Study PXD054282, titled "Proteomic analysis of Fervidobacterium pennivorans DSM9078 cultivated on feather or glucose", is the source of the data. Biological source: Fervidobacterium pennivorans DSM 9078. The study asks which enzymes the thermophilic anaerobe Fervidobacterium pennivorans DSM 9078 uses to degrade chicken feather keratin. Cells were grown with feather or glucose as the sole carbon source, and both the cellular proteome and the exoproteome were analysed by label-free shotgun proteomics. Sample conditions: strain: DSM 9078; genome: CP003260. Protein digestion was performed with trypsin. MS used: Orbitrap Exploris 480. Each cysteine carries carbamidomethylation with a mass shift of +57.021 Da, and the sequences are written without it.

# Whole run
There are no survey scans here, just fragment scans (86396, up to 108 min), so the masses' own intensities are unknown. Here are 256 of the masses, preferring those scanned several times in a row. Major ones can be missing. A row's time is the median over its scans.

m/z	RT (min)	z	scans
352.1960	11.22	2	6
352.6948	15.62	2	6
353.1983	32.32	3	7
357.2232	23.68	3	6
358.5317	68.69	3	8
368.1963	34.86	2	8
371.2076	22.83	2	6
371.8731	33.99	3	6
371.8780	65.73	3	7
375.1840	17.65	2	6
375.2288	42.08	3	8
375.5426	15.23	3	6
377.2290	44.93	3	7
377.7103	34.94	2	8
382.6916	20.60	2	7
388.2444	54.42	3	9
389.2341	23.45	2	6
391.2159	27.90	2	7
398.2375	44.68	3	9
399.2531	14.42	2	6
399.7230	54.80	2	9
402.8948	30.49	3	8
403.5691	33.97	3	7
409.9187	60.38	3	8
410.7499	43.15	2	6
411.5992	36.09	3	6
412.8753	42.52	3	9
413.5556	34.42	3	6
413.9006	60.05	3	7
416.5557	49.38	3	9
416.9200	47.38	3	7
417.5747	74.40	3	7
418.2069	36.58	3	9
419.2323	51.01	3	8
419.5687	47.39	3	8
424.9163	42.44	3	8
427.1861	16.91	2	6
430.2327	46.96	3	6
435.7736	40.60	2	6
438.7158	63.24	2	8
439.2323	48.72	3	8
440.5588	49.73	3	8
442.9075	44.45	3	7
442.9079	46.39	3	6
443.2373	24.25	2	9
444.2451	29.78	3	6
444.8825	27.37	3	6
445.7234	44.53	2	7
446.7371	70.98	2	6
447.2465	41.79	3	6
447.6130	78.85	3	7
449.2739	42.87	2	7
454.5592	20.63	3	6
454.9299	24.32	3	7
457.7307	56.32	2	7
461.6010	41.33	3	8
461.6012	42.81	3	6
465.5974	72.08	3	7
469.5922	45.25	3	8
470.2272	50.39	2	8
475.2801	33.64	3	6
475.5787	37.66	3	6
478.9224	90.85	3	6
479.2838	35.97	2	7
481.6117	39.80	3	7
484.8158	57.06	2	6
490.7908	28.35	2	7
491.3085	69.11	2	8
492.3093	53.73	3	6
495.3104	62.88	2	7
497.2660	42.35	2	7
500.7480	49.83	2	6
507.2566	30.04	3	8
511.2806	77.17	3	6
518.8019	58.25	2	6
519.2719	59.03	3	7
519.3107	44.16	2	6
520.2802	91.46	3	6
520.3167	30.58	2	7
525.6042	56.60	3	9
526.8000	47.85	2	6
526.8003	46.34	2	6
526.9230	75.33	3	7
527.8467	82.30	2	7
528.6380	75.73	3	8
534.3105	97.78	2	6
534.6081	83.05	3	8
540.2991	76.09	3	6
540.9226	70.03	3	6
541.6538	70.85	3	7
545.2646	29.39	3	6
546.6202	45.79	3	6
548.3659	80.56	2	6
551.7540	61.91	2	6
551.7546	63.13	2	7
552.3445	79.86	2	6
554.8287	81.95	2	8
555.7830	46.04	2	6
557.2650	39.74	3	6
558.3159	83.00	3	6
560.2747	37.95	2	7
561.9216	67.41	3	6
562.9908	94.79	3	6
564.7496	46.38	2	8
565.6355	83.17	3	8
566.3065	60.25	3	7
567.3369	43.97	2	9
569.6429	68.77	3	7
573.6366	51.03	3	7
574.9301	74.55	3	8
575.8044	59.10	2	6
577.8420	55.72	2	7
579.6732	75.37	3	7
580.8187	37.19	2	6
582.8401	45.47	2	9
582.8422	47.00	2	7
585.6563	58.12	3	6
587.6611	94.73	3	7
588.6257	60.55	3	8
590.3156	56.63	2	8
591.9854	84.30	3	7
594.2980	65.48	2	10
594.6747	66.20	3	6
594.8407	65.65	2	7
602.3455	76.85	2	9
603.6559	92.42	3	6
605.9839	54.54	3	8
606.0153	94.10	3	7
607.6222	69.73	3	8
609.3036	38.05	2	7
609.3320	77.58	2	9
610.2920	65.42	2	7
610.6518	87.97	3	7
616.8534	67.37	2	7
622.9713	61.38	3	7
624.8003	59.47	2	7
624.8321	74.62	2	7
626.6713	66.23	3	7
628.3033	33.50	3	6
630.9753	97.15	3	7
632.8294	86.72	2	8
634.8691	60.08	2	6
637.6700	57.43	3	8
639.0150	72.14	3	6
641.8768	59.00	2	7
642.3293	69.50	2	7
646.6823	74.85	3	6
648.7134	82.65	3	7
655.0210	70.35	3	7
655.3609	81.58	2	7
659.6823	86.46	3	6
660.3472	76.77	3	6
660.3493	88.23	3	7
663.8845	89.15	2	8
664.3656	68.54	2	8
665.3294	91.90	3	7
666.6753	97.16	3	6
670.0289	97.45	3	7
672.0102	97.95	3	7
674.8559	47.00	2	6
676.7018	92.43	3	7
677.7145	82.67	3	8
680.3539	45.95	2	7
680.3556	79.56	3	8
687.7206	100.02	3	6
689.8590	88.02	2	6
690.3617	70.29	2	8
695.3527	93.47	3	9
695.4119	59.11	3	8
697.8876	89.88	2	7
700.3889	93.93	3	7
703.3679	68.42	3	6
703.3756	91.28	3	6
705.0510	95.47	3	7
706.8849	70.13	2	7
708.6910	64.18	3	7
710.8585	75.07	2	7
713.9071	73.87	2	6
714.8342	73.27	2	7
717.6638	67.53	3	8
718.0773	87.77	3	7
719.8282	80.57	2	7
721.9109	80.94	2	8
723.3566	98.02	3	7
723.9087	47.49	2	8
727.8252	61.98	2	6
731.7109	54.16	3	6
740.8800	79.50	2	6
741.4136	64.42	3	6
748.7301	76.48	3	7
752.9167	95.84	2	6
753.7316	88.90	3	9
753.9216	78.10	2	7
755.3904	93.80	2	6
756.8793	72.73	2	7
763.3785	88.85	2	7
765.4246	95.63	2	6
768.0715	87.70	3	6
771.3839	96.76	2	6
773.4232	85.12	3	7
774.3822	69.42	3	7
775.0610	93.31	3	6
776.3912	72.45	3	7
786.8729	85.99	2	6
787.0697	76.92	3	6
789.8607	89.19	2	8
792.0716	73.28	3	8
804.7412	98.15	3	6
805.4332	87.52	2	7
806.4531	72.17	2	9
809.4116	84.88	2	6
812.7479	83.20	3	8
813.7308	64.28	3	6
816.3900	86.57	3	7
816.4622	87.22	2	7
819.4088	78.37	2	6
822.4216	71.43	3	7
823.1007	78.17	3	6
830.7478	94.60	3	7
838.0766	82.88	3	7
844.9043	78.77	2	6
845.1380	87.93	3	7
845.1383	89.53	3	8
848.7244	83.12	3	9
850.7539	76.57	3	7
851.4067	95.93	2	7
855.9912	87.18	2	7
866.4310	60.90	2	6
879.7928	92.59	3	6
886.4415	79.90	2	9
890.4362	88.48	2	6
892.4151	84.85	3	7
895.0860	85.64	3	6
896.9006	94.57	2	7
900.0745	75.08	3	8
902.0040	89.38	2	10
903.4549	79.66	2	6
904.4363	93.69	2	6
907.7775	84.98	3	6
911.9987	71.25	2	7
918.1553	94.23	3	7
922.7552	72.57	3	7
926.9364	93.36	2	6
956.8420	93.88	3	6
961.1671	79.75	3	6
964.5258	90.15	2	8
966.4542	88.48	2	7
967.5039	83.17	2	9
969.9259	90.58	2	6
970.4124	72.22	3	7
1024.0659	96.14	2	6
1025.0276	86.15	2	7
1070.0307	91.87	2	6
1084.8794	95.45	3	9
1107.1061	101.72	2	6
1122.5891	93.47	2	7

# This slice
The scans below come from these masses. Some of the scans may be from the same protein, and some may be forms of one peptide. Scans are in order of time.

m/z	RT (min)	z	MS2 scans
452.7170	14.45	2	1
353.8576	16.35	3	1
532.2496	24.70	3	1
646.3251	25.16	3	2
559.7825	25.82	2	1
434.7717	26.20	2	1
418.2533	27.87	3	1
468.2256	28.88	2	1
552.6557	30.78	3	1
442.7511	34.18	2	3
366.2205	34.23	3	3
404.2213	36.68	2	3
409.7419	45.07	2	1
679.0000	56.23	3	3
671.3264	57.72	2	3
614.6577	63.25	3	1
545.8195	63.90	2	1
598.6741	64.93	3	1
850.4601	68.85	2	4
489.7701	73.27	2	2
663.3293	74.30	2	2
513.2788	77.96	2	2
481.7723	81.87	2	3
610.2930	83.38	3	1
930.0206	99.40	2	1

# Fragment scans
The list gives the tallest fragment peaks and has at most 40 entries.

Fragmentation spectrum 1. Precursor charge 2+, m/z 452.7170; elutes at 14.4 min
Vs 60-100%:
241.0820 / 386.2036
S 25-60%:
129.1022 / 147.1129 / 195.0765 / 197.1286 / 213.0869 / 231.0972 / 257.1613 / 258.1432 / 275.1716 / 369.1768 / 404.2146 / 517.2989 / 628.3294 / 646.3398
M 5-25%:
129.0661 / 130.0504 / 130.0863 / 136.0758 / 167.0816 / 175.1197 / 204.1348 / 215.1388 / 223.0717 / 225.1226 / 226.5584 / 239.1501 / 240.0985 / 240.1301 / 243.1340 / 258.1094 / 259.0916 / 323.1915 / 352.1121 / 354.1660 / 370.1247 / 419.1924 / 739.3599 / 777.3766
Best hit: EEEIEQK - 0.99
From: D-glycerate permease (Ferpe_1488, H9UDG4)
Peak annotations: 129.1022 (y1-H2O); 130.0863 (y1-NH3); 147.1129 (y1); 215.1388 (EI-CO internal); 225.1226 (EI-H2O internal); 231.0972 (a2); 240.0985 (EQ-H2O internal); 241.0820 (b2-H2O); 243.1340 (EI internal); 257.1613 (y2-H2O); 258.1094 (EQ internal); 258.1432 (y2-NH3); 259.0916 (b2); 275.1716 (y2); 370.1247 (b3-H2O); 386.2036 (y3-H2O); 404.2146 (y3); 517.2989 (y4); 628.3294 (y5-H2O); 646.3398 (y5)

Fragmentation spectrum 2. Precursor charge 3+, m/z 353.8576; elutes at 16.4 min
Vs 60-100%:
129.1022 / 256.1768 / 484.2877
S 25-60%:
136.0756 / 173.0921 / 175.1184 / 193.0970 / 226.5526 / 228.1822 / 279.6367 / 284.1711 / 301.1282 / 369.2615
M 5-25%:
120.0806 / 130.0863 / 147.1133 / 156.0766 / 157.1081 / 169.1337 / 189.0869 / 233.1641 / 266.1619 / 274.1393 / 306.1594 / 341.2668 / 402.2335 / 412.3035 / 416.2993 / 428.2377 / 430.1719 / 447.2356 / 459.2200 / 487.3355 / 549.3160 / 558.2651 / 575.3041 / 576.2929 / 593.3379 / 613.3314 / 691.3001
Best hit: RVLDEYHK - 0.99
From: PDZ domain-containing protein (Ferpe_1159, H9UCL5)
Peak annotations: 120.0806 (b2-NH3++); 129.1022 (y1-H2O); 130.0863 (y1-NH3); 136.0756 (Imm-Y); 147.1133 (y1); 228.1822 (a2); 256.1768 (b2); 266.1619 (y2-H2O); 279.6367 (y4-H2O++); 284.1711 (y2); 301.1282 (YH internal); 341.2668 (a3); 369.2615 (b3); 430.1719 (EYH internal); 447.2356 (y3); 484.2877 (b4); 558.2651 (y4-H2O); 613.3314 (b5); 691.3001 (y5)

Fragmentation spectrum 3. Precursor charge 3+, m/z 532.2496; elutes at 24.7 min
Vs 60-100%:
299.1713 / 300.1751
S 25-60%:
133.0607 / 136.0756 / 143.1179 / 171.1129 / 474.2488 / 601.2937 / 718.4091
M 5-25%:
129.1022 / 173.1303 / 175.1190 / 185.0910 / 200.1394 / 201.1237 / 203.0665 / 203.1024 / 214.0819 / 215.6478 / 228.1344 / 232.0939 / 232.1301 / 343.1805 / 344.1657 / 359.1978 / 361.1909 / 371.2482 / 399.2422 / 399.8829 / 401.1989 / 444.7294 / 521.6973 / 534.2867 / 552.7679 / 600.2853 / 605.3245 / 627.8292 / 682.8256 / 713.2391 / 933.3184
Best hit: ETYPSEDREEIAR - 0.90
From: PDZ domain-containing protein (Ferpe_1159, H9UCL5)
Peak annotations: 136.0756 (Imm-Y); 175.1190 (y1); 203.1024 (a2); 401.1989 (y10+++); 444.7294 (y7++); 552.7679 (y9++); 601.2937 (y10++); 682.8256 (y11++)

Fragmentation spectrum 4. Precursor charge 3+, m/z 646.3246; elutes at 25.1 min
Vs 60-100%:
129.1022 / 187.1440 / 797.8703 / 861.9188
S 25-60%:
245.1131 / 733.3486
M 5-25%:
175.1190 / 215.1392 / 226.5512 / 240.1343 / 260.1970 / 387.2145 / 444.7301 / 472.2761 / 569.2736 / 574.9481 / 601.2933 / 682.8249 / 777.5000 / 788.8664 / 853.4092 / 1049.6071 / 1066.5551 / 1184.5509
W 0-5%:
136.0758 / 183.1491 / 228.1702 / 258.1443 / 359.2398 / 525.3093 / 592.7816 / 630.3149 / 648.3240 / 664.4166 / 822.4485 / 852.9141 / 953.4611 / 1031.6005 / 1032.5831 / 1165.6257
Compared with scan 3, this peptide measures about 342.23 Da heavier. Shared peaks include scan 3's y1, y7++, y10++ and y11++.
Best hit: TIKETYPSEDREEIAR - 0.99
From: PDZ domain-containing protein (Ferpe_1159, H9UCL5)
Peak annotations: 136.0758 (Imm-Y); 175.1190 (y1); 187.1440 (a2); 215.1392 (b2); 240.1343 (KE-H2O internal); 258.1443 (KE internal); 359.2398 (y3); 387.2145 (y6++); 444.7301 (y7++); 472.2761 (b4); 574.9481 (y14+++); 592.7816 (y10-NH3++); 601.2933 (y10++); 682.8249 (y11++); 733.3486 (y12++); 788.8664 (y13-H2O++); 797.8703 (y13++); 852.9141 (y14-H2O++); 853.4092 (y14-NH3++); 861.9188 (y14++); 1184.5509 (y10-NH3)

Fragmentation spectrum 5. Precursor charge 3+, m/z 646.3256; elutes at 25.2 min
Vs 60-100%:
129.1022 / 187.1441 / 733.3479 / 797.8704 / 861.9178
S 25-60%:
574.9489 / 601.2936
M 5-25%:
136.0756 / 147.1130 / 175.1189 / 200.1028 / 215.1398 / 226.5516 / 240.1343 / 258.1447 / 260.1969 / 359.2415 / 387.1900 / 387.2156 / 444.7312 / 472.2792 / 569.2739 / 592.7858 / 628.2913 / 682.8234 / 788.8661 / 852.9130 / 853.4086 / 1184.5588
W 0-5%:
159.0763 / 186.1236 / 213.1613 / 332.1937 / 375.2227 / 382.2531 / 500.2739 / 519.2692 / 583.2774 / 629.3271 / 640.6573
The same precursor as scan 4 and at about the same time. The peaks in common include scan 4's y6++, y7++, y10++, y11++, y12++, y13++, y14++ and y14+++.
Best hit: TIKETYPSEDREEIAR - 0.99
From: PDZ domain-containing protein (Ferpe_1159, H9UCL5)
Peak annotations: 136.0756 (Imm-Y); 175.1189 (y1); 187.1441 (a2); 215.1398 (b2); 240.1343 (KE-H2O internal); 258.1447 (KE internal); 359.2415 (y3); 387.2156 (y6++); 444.7312 (y7++); 472.2792 (b4); 574.9489 (y14+++); 592.7858 (y10-NH3++); 601.2936 (y10++); 640.6573 (p-NH3+++); 682.8234 (y11++); 733.3479 (y12++); 788.8661 (y13-H2O++); 797.8704 (y13++); 852.9130 (y14-H2O++); 853.4086 (y14-NH3++); 861.9178 (y14++); 1184.5588 (y10-NH3)

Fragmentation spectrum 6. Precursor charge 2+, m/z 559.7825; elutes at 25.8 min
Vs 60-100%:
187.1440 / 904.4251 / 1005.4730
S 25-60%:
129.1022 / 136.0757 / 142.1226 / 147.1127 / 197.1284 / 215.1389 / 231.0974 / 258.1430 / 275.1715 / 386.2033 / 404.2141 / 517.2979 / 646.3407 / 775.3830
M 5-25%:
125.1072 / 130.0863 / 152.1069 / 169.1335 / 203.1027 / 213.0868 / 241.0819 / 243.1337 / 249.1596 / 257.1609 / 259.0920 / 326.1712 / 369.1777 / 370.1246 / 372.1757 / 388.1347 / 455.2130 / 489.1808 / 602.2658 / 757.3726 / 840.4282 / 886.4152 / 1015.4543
Compared with scan 1, this peptide measures about 214.13 Da heavier. The peaks in common include scan 1's y1, y2, y3, y4 and y5.
Best hit: LTEEEIEQK - 0.99
From: D-glycerate permease (Ferpe_1488, H9UDG4)
Peak annotations: 129.1022 (y1-H2O); 130.0863 (y1-NH3); 147.1127 (y1); 187.1440 (a2); 197.1284 (b2-H2O); 203.1027 (TE-CO internal); 213.0868 (TE-H2O internal); 215.1389 (b2); 231.0974 (TE internal); 241.0819 (EE-H2O internal); 243.1337 (EI internal); 257.1609 (y2-H2O); 258.1430 (y2-NH3); 259.0920 (EE internal); 275.1715 (y2); 326.1712 (b3-H2O); 370.1246 (EEE-H2O internal); 372.1757 (EEI internal); 386.2033 (y3-H2O); 388.1347 (EEE internal); 404.2141 (y3); 455.2130 (b4-H2O); 489.1808 (TEEE internal); 517.2979 (y4); 602.2658 (b5); 646.3407 (y5); 757.3726 (y6-H2O); 775.3830 (y6); 886.4152 (y7-H2O); 904.4251 (y7); 1005.4730 (y8)

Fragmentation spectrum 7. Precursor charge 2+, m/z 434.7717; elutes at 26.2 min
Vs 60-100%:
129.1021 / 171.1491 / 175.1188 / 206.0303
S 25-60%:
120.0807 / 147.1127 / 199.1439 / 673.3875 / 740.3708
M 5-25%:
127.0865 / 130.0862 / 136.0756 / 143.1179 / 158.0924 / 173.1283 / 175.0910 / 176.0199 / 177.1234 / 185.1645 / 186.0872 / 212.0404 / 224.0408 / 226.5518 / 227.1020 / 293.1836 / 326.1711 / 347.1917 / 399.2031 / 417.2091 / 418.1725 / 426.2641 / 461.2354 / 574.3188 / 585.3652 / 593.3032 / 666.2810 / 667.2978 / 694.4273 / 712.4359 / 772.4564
Best hit: RLVPLDR - 0.85
From: PDZ domain-containing protein (Ferpe_1159, H9UCL5)
Peak annotations: 158.0924 (y1-NH3); 175.1188 (y1); 426.2641 (p-NH3++); 694.4273 (b6); 712.4359 (y6)

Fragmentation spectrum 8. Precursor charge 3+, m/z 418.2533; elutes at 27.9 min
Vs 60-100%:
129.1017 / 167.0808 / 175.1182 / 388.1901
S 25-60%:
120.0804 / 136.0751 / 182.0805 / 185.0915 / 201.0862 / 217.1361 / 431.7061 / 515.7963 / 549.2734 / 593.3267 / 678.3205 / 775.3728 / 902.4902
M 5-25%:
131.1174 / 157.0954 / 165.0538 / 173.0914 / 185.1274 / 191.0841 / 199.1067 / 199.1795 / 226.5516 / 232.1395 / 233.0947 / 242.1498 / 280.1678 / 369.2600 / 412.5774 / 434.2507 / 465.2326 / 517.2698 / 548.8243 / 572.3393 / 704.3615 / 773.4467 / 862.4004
Best hit: RLVPLDRVER - 0.90
From: PDZ domain-containing protein (Ferpe_1159, H9UCL5)
Peak annotations: 175.1182 (y1); 280.1678 (y4++); 369.2600 (b3); 412.5774 (p-NH3+++); 548.8243 (y9++)

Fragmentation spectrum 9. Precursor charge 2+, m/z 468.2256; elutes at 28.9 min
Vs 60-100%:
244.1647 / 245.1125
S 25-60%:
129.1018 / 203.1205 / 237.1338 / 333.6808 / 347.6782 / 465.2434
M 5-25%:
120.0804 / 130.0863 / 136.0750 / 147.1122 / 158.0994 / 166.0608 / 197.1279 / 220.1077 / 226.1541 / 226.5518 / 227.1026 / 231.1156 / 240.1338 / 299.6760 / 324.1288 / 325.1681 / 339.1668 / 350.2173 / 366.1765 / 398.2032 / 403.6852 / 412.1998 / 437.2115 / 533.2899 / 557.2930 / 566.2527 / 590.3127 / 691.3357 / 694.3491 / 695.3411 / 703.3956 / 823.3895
Best hit: VHIDPEPE - 0.95
From: D-glycerate permease (Ferpe_1488, H9UDG4)
Peak annotations: 227.1026 (y2-H2O); 237.1338 (b2); 245.1125 (y2); 350.2173 (b3); 366.1765 (HID internal); 465.2434 (b4); 691.3357 (b6)

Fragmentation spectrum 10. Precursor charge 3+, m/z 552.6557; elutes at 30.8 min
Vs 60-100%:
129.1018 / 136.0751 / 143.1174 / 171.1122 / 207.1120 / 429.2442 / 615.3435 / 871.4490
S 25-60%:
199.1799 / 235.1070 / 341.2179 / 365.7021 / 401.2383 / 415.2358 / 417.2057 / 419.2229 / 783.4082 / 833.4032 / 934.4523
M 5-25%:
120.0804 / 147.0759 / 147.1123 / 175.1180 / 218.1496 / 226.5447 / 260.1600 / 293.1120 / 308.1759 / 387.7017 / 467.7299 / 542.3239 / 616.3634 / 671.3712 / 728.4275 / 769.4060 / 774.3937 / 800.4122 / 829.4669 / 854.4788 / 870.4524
Best hit: ILTHHQVVLPVTNGK - 0.90
From: Secondary thiamine-phosphate synthase enzyme (Ferpe_0017, H9U9I7)
Peak annotations: 129.1018 (y1-H2O); 147.1123 (y1); 199.1799 (a2); 308.1759 (y6++); 365.7021 (b6++); 415.2358 (b7++); 419.2229 (y4); 615.3435 (y6); 728.4275 (y7); 829.4669 (b7)

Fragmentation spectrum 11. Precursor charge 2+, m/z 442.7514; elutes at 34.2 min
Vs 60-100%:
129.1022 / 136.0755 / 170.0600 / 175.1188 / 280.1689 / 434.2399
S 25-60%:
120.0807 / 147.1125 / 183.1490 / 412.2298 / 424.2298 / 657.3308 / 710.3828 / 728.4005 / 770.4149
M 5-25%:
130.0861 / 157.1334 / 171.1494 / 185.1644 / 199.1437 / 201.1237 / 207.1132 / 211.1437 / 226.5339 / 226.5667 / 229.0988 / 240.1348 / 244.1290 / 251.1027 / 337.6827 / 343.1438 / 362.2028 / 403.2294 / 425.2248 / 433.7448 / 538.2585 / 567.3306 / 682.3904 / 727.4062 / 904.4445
Best hit: PLDRVER - 0.95
From: PDZ domain-containing protein (Ferpe_1159, H9UCL5)
Peak annotations: 175.1188 (y1); 183.1490 (a2); 211.1437 (b2); 280.1689 (y4++); 337.6827 (y5++); 403.2294 (y3); 433.7448 (p-H2O++); 434.2399 (p-NH3++); 657.3308 (y5-NH3); 682.3904 (a6); 710.3828 (b6); 770.4149 (y6-NH3)

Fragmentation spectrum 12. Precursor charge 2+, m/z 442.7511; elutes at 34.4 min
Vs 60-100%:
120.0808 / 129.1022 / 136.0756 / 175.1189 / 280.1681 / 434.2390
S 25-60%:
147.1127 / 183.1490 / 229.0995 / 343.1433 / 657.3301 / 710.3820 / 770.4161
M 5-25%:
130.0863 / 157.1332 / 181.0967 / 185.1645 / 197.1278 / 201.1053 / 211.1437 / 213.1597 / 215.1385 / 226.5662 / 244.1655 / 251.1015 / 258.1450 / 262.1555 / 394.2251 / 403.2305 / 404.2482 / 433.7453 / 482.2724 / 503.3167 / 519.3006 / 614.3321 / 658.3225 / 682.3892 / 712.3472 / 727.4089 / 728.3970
The same precursor as scan 11 and at about the same time. Recurring here: that scan's b2, b6, y1, y3 and y4++.
Best hit: PLDRVER - 0.95
From: PDZ domain-containing protein (Ferpe_1159, H9UCL5)
Peak annotations: 175.1189 (y1); 183.1490 (a2); 211.1437 (b2); 280.1681 (y4++); 394.2251 (y6++); 403.2305 (y3); 433.7453 (p-H2O++); 434.2390 (p-NH3++); 482.2724 (b4); 657.3301 (y5-NH3); 682.3892 (a6); 710.3820 (b6); 770.4161 (y6-NH3)

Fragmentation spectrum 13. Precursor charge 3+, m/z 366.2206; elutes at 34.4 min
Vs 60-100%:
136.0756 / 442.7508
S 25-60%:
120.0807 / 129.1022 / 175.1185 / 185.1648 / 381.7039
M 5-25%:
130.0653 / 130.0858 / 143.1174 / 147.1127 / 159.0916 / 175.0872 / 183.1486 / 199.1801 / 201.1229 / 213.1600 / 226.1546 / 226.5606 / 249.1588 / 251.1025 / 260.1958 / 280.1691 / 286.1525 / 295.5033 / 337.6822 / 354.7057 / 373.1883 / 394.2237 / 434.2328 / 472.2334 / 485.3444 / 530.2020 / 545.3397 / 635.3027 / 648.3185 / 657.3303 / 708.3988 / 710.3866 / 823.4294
Against scan 8, the neutral mass is about 156.10 Da lighter. Recurring here: that scan's y1 and y4++. Shifted by that mass: scan 8's b3 to 213.1600 (b2 here).
Best hit: LVPLDRVER - 0.99
From: PDZ domain-containing protein (Ferpe_1159, H9UCL5)
Peak annotations: 175.1185 (y1); 185.1648 (a2); 213.1600 (b2); 280.1691 (y4++); 286.1525 (y2-H2O); 295.5033 (y7+++); 337.6822 (y5++); 394.2237 (y6++); 434.2328 (y7-NH3++); 442.7508 (y7++); 657.3303 (y5-NH3); 710.3866 (PLDRVE internal)

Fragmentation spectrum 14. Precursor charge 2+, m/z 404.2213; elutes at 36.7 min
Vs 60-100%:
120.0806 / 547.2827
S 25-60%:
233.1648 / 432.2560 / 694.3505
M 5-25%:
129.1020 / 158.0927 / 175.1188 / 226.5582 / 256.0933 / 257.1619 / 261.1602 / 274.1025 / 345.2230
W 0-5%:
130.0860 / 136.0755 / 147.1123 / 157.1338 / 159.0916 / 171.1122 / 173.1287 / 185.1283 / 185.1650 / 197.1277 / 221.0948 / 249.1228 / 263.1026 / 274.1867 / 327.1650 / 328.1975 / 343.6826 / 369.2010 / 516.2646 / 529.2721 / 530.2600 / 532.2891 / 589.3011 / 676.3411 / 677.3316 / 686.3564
Best hit: LFDSAVR - 0.99
From: PDZ domain-containing protein (Ferpe_1159, H9UCL5)
Peak annotations: 120.0806 (Imm-F); 158.0927 (y1-NH3); 171.1122 (AV internal); 175.1188 (y1); 233.1648 (a2); 256.0933 (DSA-H2O internal); 257.1619 (y2-NH3); 261.1602 (b2); 263.1026 (FD internal); 274.1025 (DSA internal); 274.1867 (y2); 328.1975 (y3-NH3); 345.2230 (y3); 432.2560 (y4); 529.2721 (y5-H2O); 530.2600 (y5-NH3); 547.2827 (y5); 676.3411 (y6-H2O); 694.3505 (y6)

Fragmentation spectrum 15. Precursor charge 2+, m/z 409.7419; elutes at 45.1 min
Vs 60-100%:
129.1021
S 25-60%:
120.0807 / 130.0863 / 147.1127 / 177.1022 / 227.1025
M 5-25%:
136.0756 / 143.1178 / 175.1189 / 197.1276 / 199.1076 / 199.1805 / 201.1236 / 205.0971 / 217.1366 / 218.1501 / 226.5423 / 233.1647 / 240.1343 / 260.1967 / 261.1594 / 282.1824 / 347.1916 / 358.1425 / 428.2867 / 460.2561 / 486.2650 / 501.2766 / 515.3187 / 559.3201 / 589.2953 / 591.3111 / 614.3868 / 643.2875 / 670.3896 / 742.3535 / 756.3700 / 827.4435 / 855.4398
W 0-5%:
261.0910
Best hit: GFVSPLAK - 0.99
From: D-glycerate permease (Ferpe_1488, H9UDG4)
Peak annotations: 120.0807 (Imm-F); 129.1021 (y1-H2O); 130.0863 (y1-NH3); 147.1127 (y1); 177.1022 (a2); 201.1236 (y2-NH3); 205.0971 (b2); 218.1501 (y2); 282.1824 (PLA internal); 428.2867 (y4); 515.3187 (y5); 614.3868 (y6)

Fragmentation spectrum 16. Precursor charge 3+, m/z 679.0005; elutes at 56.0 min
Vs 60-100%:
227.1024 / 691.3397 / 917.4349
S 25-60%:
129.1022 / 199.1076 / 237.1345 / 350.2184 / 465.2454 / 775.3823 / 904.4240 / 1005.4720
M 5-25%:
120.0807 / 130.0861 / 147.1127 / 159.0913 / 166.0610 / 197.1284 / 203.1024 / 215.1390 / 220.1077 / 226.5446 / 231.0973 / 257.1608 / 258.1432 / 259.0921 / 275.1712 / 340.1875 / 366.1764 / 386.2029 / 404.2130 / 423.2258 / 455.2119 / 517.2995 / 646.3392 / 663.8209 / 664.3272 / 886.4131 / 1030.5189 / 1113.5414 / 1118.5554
Compared with scan 6, the neutral mass is about 916.43 Da heavier. Shared peaks include that scan's y1, y2, y3, y4, y5, y6, y7 and y8.
Best hit: VHIDPEPELTEEEIEQK - 0.99
From: D-glycerate permease (Ferpe_1488, H9UDG4)
Peak annotations: 129.1022 (y1-H2O); 130.0861 (y1-NH3); 147.1127 (y1); 197.1284 (LT-H2O internal); 199.1076 (PE-CO internal); 203.1024 (TE-CO internal); 215.1390 (LT internal); 227.1024 (PE internal); 231.0973 (TE internal); 237.1345 (b2); 257.1608 (y2-H2O); 258.1432 (y2-NH3); 259.0921 (EE internal); 275.1712 (y2); 340.1875 (PEL internal); 350.2184 (b3); 366.1764 (HID internal); 386.2029 (y3-H2O); 404.2130 (y3); 455.2119 (IDPE internal); 465.2454 (b4); 517.2995 (y4); 646.3392 (y5); 663.8209 (y11-H2O++); 664.3272 (y11-H2O++ M+1); 691.3397 (b6); 775.3823 (y6); 886.4131 (y7-H2O); 904.4240 (y7); 917.4349 (b8); 1005.4720 (y8); 1030.5189 (b9); 1118.5554 (y9)

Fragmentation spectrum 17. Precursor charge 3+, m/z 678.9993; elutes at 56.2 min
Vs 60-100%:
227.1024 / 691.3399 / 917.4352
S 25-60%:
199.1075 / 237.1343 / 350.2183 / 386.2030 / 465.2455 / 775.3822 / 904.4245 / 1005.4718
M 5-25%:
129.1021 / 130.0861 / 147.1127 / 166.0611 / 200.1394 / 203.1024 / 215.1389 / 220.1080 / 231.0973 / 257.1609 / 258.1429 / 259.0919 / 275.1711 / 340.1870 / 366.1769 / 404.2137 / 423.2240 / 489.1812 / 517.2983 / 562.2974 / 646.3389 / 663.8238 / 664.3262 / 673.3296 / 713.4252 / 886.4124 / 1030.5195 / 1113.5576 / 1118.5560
The same precursor as scan 16 and at about the same time. Shared peaks include that scan's y2, y3, y4, y5, y6, y7, y8 and y9.
Best hit: VHIDPEPELTEEEIEQK - 0.99
From: D-glycerate permease (Ferpe_1488, H9UDG4)
Peak annotations: 129.1021 (y1-H2O); 130.0861 (y1-NH3); 147.1127 (y1); 199.1075 (PE-CO internal); 203.1024 (TE-CO internal); 215.1389 (LT internal); 227.1024 (PE internal); 231.0973 (TE internal); 237.1343 (b2); 257.1609 (y2-H2O); 258.1429 (y2-NH3); 259.0919 (EE internal); 275.1711 (y2); 340.1870 (PEL internal); 350.2183 (b3); 366.1769 (HID internal); 386.2030 (y3-H2O); 404.2137 (y3); 465.2455 (b4); 489.1812 (TEEE internal); 517.2983 (y4); 562.2974 (b5); 646.3389 (y5); 663.8238 (y11-H2O++); 664.3262 (y11-H2O++ M+1); 673.3296 (p-NH3+++); 691.3399 (b6); 775.3822 (y6); 886.4124 (y7-H2O); 904.4245 (y7); 917.4352 (b8); 1005.4718 (y8); 1030.5195 (b9); 1113.5576 (b10-H2O); 1118.5560 (y9)

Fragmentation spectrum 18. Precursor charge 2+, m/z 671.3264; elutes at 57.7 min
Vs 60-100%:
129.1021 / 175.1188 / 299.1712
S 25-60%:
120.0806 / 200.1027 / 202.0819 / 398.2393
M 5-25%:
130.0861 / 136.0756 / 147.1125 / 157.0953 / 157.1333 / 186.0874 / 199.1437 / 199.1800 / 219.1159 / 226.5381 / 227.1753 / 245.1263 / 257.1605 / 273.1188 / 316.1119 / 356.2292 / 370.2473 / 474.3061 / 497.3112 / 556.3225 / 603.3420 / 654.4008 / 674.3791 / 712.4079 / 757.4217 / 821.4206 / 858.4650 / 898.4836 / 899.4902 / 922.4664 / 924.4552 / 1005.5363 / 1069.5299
Best hit: SGGAFTM(+15.99)AESVLR - 0.99
From: D-glycerate permease (Ferpe_1488, H9UDG4)
Peak annotations: 120.0806 (Imm-F); 175.1188 (y1); 186.0874 (GGA internal); 202.0819 (b3); 245.1263 (a4); 273.1188 (b4); 370.2473 (y3-NH3); 474.3061 (y4); 603.3420 (y5); 674.3791 (y6); 757.4217 (y7-CH4SO); 821.4206 (y7); 858.4650 (y8-CH4SO); 922.4664 (y8); 1005.5363 (y9-CH4SO); 1069.5299 (y9)

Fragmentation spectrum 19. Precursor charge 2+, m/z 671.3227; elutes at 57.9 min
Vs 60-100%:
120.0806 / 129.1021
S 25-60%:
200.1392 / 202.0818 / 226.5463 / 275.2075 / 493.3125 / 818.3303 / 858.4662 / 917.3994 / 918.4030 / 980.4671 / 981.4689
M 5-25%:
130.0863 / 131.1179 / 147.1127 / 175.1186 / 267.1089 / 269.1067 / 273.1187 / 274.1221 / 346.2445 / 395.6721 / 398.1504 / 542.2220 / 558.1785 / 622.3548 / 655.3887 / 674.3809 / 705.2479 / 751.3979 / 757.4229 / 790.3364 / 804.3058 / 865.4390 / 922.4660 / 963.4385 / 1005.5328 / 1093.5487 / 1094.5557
The same precursor as scan 18 and at about the same time. The peaks in common include that scan's b3, b4, y1, y6 and y8.
Best hit: SGGAFTM(+15.99)AESVLR - 0.90
From: D-glycerate permease (Ferpe_1488, H9UDG4)
Peak annotations: 120.0806 (Imm-F); 175.1186 (y1); 202.0818 (b3); 273.1187 (b4); 674.3809 (y6); 757.4229 (y7-CH4SO); 858.4662 (y8-CH4SO); 922.4660 (y8); 1005.5328 (y9-CH4SO)
Likely interfering peptide: ICMHEFVIDNEEFAKK, charge 3, m/z 670.65; its peaks: 147.1127 (y1); 274.1221 (b2); 275.2075 (y2); 346.2445 (y3); 493.3125 (y4); 542.2220 (b4); 622.3548 (y5); 751.3979 (y6); 818.3303 (b6); 865.4390 (y7); 917.3994 (b7); 980.4671 (y8); 1093.5487 (y9)

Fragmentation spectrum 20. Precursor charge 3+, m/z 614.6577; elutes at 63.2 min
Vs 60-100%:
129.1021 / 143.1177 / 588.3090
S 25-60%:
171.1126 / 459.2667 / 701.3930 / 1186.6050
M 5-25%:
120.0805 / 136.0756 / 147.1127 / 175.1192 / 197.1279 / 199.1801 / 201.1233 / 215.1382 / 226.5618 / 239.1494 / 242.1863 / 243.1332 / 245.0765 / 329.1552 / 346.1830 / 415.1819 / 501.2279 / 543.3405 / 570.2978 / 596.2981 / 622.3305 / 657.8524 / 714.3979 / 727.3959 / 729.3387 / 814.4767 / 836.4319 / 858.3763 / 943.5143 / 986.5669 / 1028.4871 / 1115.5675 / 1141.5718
Best hit: AVEDIKAGDELLEINGR - 0.99
From: PDZ domain-containing protein (Ferpe_1159, H9UCL5)
Peak annotations: 143.1177 (a2); 171.1126 (b2); 175.1192 (y1); 215.1382 (EL-CO internal); 242.1863 (IK internal); 243.1332 (EL internal); 245.0765 (ED internal); 329.1552 (y3-NH3); 346.1830 (y3); 415.1819 (b4); 459.2667 (y4); 570.2978 (y5-H2O); 588.3090 (y5); 657.8524 (y12++); 701.3930 (y6); 714.3979 (y13++); 727.3959 (b7); 814.4767 (y7); 836.4319 (y15++); 943.5143 (y8); 1028.4871 (b10); 1115.5675 (y10); 1141.5718 (b11); 1186.6050 (y11)

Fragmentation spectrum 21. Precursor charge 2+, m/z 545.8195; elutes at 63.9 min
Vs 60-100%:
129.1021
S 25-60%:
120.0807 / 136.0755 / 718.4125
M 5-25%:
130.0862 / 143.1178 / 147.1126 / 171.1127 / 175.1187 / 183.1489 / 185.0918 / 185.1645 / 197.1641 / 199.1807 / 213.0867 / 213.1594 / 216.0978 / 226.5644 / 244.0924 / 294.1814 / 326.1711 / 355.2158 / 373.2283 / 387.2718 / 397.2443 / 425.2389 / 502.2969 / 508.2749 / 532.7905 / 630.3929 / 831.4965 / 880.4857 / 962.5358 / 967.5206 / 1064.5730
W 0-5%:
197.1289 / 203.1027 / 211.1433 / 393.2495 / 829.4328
Best hit: KMLPIDVFK - 0.99
From: PDZ domain-containing protein (Ferpe_1159, H9UCL5)
Peak annotations: 120.0807 (Imm-F); 129.1021 (y1-H2O); 130.0862 (y1-NH3); 147.1126 (y1); 294.1814 (y2); 326.1711 (PID internal); 355.2158 (b3-H2O); 373.2283 (b3); 393.2495 (y3); 425.2389 (PIDV internal); 508.2749 (y4); 718.4125 (y6); 831.4965 (y7); 962.5358 (y8)

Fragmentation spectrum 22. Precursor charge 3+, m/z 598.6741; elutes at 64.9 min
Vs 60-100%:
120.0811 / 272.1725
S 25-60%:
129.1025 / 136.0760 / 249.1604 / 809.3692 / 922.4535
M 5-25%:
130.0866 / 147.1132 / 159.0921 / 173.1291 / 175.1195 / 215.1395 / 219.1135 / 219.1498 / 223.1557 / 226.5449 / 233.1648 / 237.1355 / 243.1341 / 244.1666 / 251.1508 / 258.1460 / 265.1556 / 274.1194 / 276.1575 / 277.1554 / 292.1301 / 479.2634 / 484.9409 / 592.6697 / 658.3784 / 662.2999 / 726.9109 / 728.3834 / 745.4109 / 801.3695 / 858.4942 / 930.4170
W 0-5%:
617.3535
Best hit: ELVHITDKIQEIVEK - 0.99
From: Secondary thiamine-phosphate synthase enzyme (Ferpe_0017, H9U9I7)
Peak annotations: 129.1025 (y1-H2O); 130.0866 (y1-NH3); 147.1132 (y1); 215.1395 (a2); 243.1341 (b2); 258.1460 (y2-H2O); 276.1575 (y2); 479.2634 (b4); 484.9409 (y12+++); 592.6697 (p-H2O+++); 617.3535 (y5); 658.3784 (y11++); 726.9109 (y12++); 728.3834 (y6-NH3); 745.4109 (y6); 858.4942 (y7)

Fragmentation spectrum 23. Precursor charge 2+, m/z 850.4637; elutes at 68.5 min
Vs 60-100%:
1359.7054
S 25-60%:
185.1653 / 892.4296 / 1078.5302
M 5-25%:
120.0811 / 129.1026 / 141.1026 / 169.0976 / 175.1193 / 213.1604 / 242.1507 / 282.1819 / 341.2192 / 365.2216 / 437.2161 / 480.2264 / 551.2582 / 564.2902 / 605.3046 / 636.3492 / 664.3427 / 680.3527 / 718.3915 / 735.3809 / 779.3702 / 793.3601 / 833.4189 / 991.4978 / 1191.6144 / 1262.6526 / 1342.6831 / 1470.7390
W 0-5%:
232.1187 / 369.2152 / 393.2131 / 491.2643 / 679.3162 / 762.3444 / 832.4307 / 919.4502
Best hit: VIQPALSVVNDQNFR - 0.99
From: PDZ domain-containing protein (Ferpe_1159, H9UCL5)
Peak annotations: 120.0811 (Imm-F); 141.1026 (PA-CO internal); 169.0976 (PA internal); 175.1193 (y1); 185.1653 (a2); 213.1604 (b2); 242.1507 (IQ internal); 282.1819 (PAL internal); 341.2192 (b3); 369.2152 (PALS internal); 564.2902 (y4); 679.3162 (y5); 680.3527 (y12++); 735.3809 (y13-H2O++); 793.3601 (y6); 892.4296 (y7); 991.4978 (y8); 1078.5302 (y9); 1191.6144 (y10); 1262.6526 (y11); 1342.6831 (y12-NH3); 1359.7054 (y12); 1470.7390 (y13-NH3)

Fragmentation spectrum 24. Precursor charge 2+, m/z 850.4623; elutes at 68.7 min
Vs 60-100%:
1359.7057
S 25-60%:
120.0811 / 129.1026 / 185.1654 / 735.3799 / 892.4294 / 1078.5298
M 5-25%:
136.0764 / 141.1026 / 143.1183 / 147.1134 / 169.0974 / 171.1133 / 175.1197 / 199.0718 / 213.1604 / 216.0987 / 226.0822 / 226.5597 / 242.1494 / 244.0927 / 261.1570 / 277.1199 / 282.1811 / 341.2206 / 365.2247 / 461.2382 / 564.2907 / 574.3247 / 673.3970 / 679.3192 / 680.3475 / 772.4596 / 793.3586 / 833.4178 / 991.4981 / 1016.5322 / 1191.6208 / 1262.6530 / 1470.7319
The same precursor as scan 23 and at about the same time. Shared peaks include that scan's y5, y6, y7, y8, y9, y10, y11 and y12.
Best hit: VIQPALSVVNDQNFR - 0.99
From: PDZ domain-containing protein (Ferpe_1159, H9UCL5)
Peak annotations: 120.0811 (Imm-F); 141.1026 (PA-CO internal); 169.0974 (PA internal); 175.1197 (y1); 185.1654 (a2); 213.1604 (b2); 216.0987 (DQ-CO internal); 242.1494 (IQ internal); 244.0927 (DQ internal); 282.1811 (PAL internal); 341.2206 (b3); 564.2907 (y4); 679.3192 (y5); 735.3799 (y13-H2O++); 793.3586 (y6); 892.4294 (y7); 991.4981 (y8); 1078.5298 (y9); 1191.6208 (y10); 1262.6530 (y11); 1359.7057 (y12); 1470.7319 (y13-NH3)

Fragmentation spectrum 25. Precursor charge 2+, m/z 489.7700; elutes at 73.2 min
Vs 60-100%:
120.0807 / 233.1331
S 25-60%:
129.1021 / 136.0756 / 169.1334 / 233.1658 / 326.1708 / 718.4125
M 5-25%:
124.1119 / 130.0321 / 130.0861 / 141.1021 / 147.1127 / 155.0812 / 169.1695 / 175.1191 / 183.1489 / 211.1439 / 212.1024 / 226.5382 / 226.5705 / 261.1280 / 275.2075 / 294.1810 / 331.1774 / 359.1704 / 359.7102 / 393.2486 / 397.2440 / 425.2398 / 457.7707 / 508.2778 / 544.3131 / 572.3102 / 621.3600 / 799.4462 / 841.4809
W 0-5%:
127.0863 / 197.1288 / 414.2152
Against scan 21, the neutral mass is about 112.10 Da lighter. Shared peaks include scan 21's y1, y2, y3, y4 and y6. Shifted by that mass: that scan's b3 to 261.1280 (b2 here).
Best hit: M(+15.99)LPIDVFK - 0.99
From: PDZ domain-containing protein (Ferpe_1159, H9UCL5)
Peak annotations: 120.0807 (Imm-F); 129.1021 (y1-H2O); 130.0861 (y1-NH3); 147.1127 (y1); 183.1489 (LP-CO internal); 197.1288 (b2-CH4SO); 211.1439 (LP internal); 233.1331 (a2); 261.1280 (b2); 294.1810 (y2); 326.1708 (PID internal); 359.7102 (y6++); 393.2486 (y3); 425.2398 (PIDV internal); 457.7707 (p-CH4SO++); 508.2778 (y4); 572.3102 (PIDVF internal); 621.3600 (y5); 718.4125 (y6)

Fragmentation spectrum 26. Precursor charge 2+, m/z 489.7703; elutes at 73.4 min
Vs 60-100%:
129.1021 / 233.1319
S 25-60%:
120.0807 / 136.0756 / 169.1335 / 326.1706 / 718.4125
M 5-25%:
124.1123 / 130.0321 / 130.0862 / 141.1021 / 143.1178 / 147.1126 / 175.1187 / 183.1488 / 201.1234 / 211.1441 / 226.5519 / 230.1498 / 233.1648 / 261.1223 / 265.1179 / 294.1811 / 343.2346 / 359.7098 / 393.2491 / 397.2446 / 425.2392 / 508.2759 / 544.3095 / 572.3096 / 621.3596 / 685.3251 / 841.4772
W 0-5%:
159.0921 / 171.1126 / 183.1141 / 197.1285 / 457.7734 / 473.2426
The same precursor as scan 25 and at about the same time. Recurring here: that scan's y1, y2, y3, y4, y5, y6 and y6++.
Best hit: M(+15.99)LPIDVFK - 0.99
From: PDZ domain-containing protein (Ferpe_1159, H9UCL5)
Peak annotations: 120.0807 (Imm-F); 129.1021 (y1-H2O); 130.0862 (y1-NH3); 147.1126 (y1); 183.1488 (LP-CO internal); 197.1285 (b2-CH4SO); 211.1441 (LP internal); 233.1319 (a2); 294.1811 (y2); 326.1706 (PID internal); 359.7098 (y6++); 393.2491 (y3); 425.2392 (PIDV internal); 457.7734 (p-CH4SO++); 508.2759 (y4); 572.3096 (PIDVF internal); 621.3596 (y5); 718.4125 (y6)

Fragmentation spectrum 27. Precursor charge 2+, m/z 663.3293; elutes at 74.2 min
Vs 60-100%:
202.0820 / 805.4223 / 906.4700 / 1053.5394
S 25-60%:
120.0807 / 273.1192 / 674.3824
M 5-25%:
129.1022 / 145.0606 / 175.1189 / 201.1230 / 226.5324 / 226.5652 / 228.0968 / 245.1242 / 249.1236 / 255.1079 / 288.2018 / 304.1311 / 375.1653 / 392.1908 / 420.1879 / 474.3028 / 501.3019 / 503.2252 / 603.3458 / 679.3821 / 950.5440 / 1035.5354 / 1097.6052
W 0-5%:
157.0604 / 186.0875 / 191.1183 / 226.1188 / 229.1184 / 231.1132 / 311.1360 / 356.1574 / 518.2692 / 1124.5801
Compared with scan 19, the neutral mass is about 15.99 Da lighter. Shared peaks include that scan's b3, b4, y1 and y6. Moved by the same mass: that scan's y8 to 906.4700.
Best hit: SGGAFTMAESVLR - 0.99
From: D-glycerate permease (Ferpe_1488, H9UDG4)
Peak annotations: 120.0807 (Imm-F); 145.0606 (b2); 175.1189 (y1); 186.0875 (GGA internal); 202.0820 (b3); 231.1132 (FT-H2O internal); 245.1242 (a4); 249.1236 (FT internal); 255.1079 (b4-H2O); 273.1192 (b4); 288.2018 (y2); 304.1311 (TMA internal); 392.1908 (a5); 420.1879 (b5); 474.3028 (y4); 503.2252 (b6-H2O); 518.2692 (y9-H2O++); 603.3458 (y5); 674.3824 (y6); 805.4223 (y7); 906.4700 (y8); 1035.5354 (y9-H2O); 1053.5394 (y9); 1124.5801 (y10)

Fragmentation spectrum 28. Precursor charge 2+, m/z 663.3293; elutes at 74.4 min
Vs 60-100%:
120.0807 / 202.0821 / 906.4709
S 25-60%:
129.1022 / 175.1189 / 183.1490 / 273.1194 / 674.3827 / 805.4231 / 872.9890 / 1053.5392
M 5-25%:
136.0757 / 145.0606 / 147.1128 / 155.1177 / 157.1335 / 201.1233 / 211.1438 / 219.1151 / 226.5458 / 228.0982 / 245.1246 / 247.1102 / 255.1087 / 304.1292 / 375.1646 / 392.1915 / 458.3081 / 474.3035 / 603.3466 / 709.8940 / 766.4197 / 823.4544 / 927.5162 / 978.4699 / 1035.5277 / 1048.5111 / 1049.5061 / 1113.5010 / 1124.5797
Same precursor as scan 27 and at about the same time. Recurring here: scan 27's y1, y4, y5, y6, y7, y8, y9 and y10.
Best hit: SGGAFTMAESVLR - 0.99
From: D-glycerate permease (Ferpe_1488, H9UDG4)
Peak annotations: 120.0807 (Imm-F); 145.0606 (b2); 175.1189 (y1); 202.0821 (b3); 245.1246 (a4); 255.1087 (b4-H2O); 273.1194 (b4); 474.3035 (y4); 603.3466 (y5); 674.3827 (y6); 805.4231 (y7); 906.4709 (y8); 1035.5277 (y9-H2O); 1053.5392 (y9); 1124.5797 (y10)

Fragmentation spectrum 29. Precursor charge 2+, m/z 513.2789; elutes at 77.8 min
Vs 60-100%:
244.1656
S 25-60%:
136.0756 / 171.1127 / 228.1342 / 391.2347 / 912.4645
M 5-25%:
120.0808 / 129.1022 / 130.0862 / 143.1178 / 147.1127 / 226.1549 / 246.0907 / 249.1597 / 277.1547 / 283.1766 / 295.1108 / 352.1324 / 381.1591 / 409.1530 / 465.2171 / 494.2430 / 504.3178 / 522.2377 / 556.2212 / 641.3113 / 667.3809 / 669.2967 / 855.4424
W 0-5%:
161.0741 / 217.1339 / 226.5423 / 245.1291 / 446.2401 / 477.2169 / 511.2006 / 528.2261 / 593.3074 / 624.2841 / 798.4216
Best hit: not identified

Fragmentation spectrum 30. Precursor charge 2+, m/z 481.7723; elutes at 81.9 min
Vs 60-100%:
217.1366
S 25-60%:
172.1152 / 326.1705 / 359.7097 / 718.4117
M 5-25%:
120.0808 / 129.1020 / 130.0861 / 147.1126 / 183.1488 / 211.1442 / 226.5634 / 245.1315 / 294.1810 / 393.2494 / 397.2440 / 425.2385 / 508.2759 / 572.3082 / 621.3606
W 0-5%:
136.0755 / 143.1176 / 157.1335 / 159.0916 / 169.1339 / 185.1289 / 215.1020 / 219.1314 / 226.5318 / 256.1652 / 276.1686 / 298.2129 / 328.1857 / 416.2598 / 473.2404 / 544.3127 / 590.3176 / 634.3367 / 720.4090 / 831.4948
Compared with scan 25, the neutral mass is about 16.00 Da lighter. The peaks in common include that scan's y1, y2, y3, y4, y5, y6 and y6++. Shifted by that mass: that scan's b2 to 245.1315.
Best hit: MLPIDVFK - 0.99
From: PDZ domain-containing protein (Ferpe_1159, H9UCL5)
Peak annotations: 120.0808 (Imm-F); 129.1020 (y1-H2O); 130.0861 (y1-NH3); 147.1126 (y1); 183.1488 (LP-CO internal); 211.1442 (LP internal); 215.1020 (DV internal); 217.1366 (a2); 245.1315 (b2); 276.1686 (y2-H2O); 294.1810 (y2); 326.1705 (PID internal); 328.1857 (IDV internal); 359.7097 (y6++); 393.2494 (y3); 425.2385 (PIDV internal); 508.2759 (y4); 572.3082 (PIDVF internal); 621.3606 (y5); 718.4117 (y6); 831.4948 (y7)

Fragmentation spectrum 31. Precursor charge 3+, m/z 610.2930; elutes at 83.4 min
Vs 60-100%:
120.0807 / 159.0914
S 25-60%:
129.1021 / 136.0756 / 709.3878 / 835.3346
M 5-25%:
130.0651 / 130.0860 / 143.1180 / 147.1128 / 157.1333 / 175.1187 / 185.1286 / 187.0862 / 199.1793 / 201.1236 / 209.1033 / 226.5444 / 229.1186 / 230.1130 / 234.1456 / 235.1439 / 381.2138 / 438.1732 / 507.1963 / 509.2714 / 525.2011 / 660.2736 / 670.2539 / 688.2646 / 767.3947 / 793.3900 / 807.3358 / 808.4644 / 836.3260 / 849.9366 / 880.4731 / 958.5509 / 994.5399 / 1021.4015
Best hit: HANDSYFWVVTQFSK - 0.99
From: D-glycerate permease (Ferpe_1488, H9UDG4)
Peak annotations: 120.0807 (Imm-F); 129.1021 (y1-H2O); 130.0860 (y1-NH3); 136.0756 (Imm-Y); 147.1128 (y1); 159.0914 (Imm-W); 201.1236 (VT internal); 209.1033 (b2); 230.1130 (TQ internal); 234.1456 (y2); 381.2138 (y3); 438.1732 (b4); 507.1963 (b5-H2O); 509.2714 (y4); 525.2011 (b5); 660.2736 (a6); 670.2539 (b6-H2O); 688.2646 (b6); 709.3878 (y6); 808.4644 (y7); 835.3346 (b7); 994.5399 (y8); 1021.4015 (b8)

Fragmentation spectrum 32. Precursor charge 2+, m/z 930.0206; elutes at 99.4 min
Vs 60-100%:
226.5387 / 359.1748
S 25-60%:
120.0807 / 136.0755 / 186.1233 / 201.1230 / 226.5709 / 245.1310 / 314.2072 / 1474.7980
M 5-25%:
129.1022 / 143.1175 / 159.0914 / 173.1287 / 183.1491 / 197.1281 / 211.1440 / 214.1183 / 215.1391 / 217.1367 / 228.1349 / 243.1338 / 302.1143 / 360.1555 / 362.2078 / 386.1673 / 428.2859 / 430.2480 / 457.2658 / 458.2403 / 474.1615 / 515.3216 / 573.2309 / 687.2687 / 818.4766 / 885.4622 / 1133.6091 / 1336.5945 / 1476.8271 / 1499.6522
Best hit: SLLAPLMDSLGFVSPLAK - 0.90
From: D-glycerate permease (Ferpe_1488, H9UDG4)
Peak annotations: 120.0807 (Imm-F); 129.1022 (y1-H2O); 173.1287 (a2); 201.1230 (b2); 314.2072 (b3); 360.1555 (LMD internal); 428.2859 (y4); 515.3216 (y5); 818.4766 (y8); 1133.6091 (y11); 1474.7980 (y14)

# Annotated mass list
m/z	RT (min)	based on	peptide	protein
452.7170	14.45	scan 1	EEEIEQK	D-glycerate permease (H9UDG4)
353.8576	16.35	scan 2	RVLDEYHK	PDZ domain-containing protein (H9UCL5)
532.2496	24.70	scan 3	ETYPSEDREEIAR	PDZ domain-containing protein (H9UCL5)
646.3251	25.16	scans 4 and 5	TIKETYPSEDREEIAR	PDZ domain-containing protein (H9UCL5)
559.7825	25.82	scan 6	LTEEEIEQK	D-glycerate permease (H9UDG4)
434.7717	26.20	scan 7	RLVPLDR	PDZ domain-containing protein (H9UCL5)
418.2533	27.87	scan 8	RLVPLDRVER	PDZ domain-containing protein (H9UCL5)
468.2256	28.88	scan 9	VHIDPEPE	D-glycerate permease (H9UDG4)
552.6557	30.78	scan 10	ILTHHQVVLPVTNGK	Secondary thiamine-phosphate synthase enzyme (H9U9I7)
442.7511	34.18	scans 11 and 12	PLDRVER	PDZ domain-containing protein (H9UCL5)
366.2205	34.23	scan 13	LVPLDRVER	PDZ domain-containing protein (H9UCL5)
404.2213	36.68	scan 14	LFDSAVR	PDZ domain-containing protein (H9UCL5)
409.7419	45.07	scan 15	GFVSPLAK	D-glycerate permease (H9UDG4)
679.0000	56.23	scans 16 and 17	VHIDPEPELTEEEIEQK	D-glycerate permease (H9UDG4)
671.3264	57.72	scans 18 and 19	SGGAFTM(+15.99)AESVLR	D-glycerate permease (H9UDG4)
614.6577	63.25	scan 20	AVEDIKAGDELLEINGR	PDZ domain-containing protein (H9UCL5)
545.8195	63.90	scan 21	KMLPIDVFK	PDZ domain-containing protein (H9UCL5)
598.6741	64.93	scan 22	ELVHITDKIQEIVEK	Secondary thiamine-phosphate synthase enzyme (H9U9I7)
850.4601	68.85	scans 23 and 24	VIQPALSVVNDQNFR	PDZ domain-containing protein (H9UCL5)
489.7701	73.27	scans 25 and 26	M(+15.99)LPIDVFK	PDZ domain-containing protein (H9UCL5)
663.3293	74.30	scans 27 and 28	SGGAFTMAESVLR	D-glycerate permease (H9UDG4)
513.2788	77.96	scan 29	unknown	-
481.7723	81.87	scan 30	MLPIDVFK	PDZ domain-containing protein (H9UCL5)
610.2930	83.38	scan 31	HANDSYFWVVTQFSK	D-glycerate permease (H9UDG4)
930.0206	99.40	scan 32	SLLAPLMDSLGFVSPLAK	D-glycerate permease (H9UDG4)

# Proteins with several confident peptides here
- Scans 1, 6, 9, 15, 16, 17, 18, 19, 27, 28, 31 and 32: 8 peptides of D-glycerate permease (Ferpe_1488, H9UDG4). These scans cover residues 81-93, 203-219, 367-384 and 400-414 of its 447 residues.
- Scans 2, 3, 4, 5, 7, 8, 11, 12, 13, 14, 20, 21, 23, 24, 25, 26 and 30: 12 peptides of PDZ domain-containing protein (Ferpe_1159, H9UCL5). These scans cover residues 34-74, 81-104 and 133-149 of its 472 residues.
- Scans 10 and 22: 2 peptides of Secondary thiamine-phosphate synthase enzyme (Ferpe_0017, H9U9I7). These scans cover residues 17-31 and 93-107 of its 136 residues.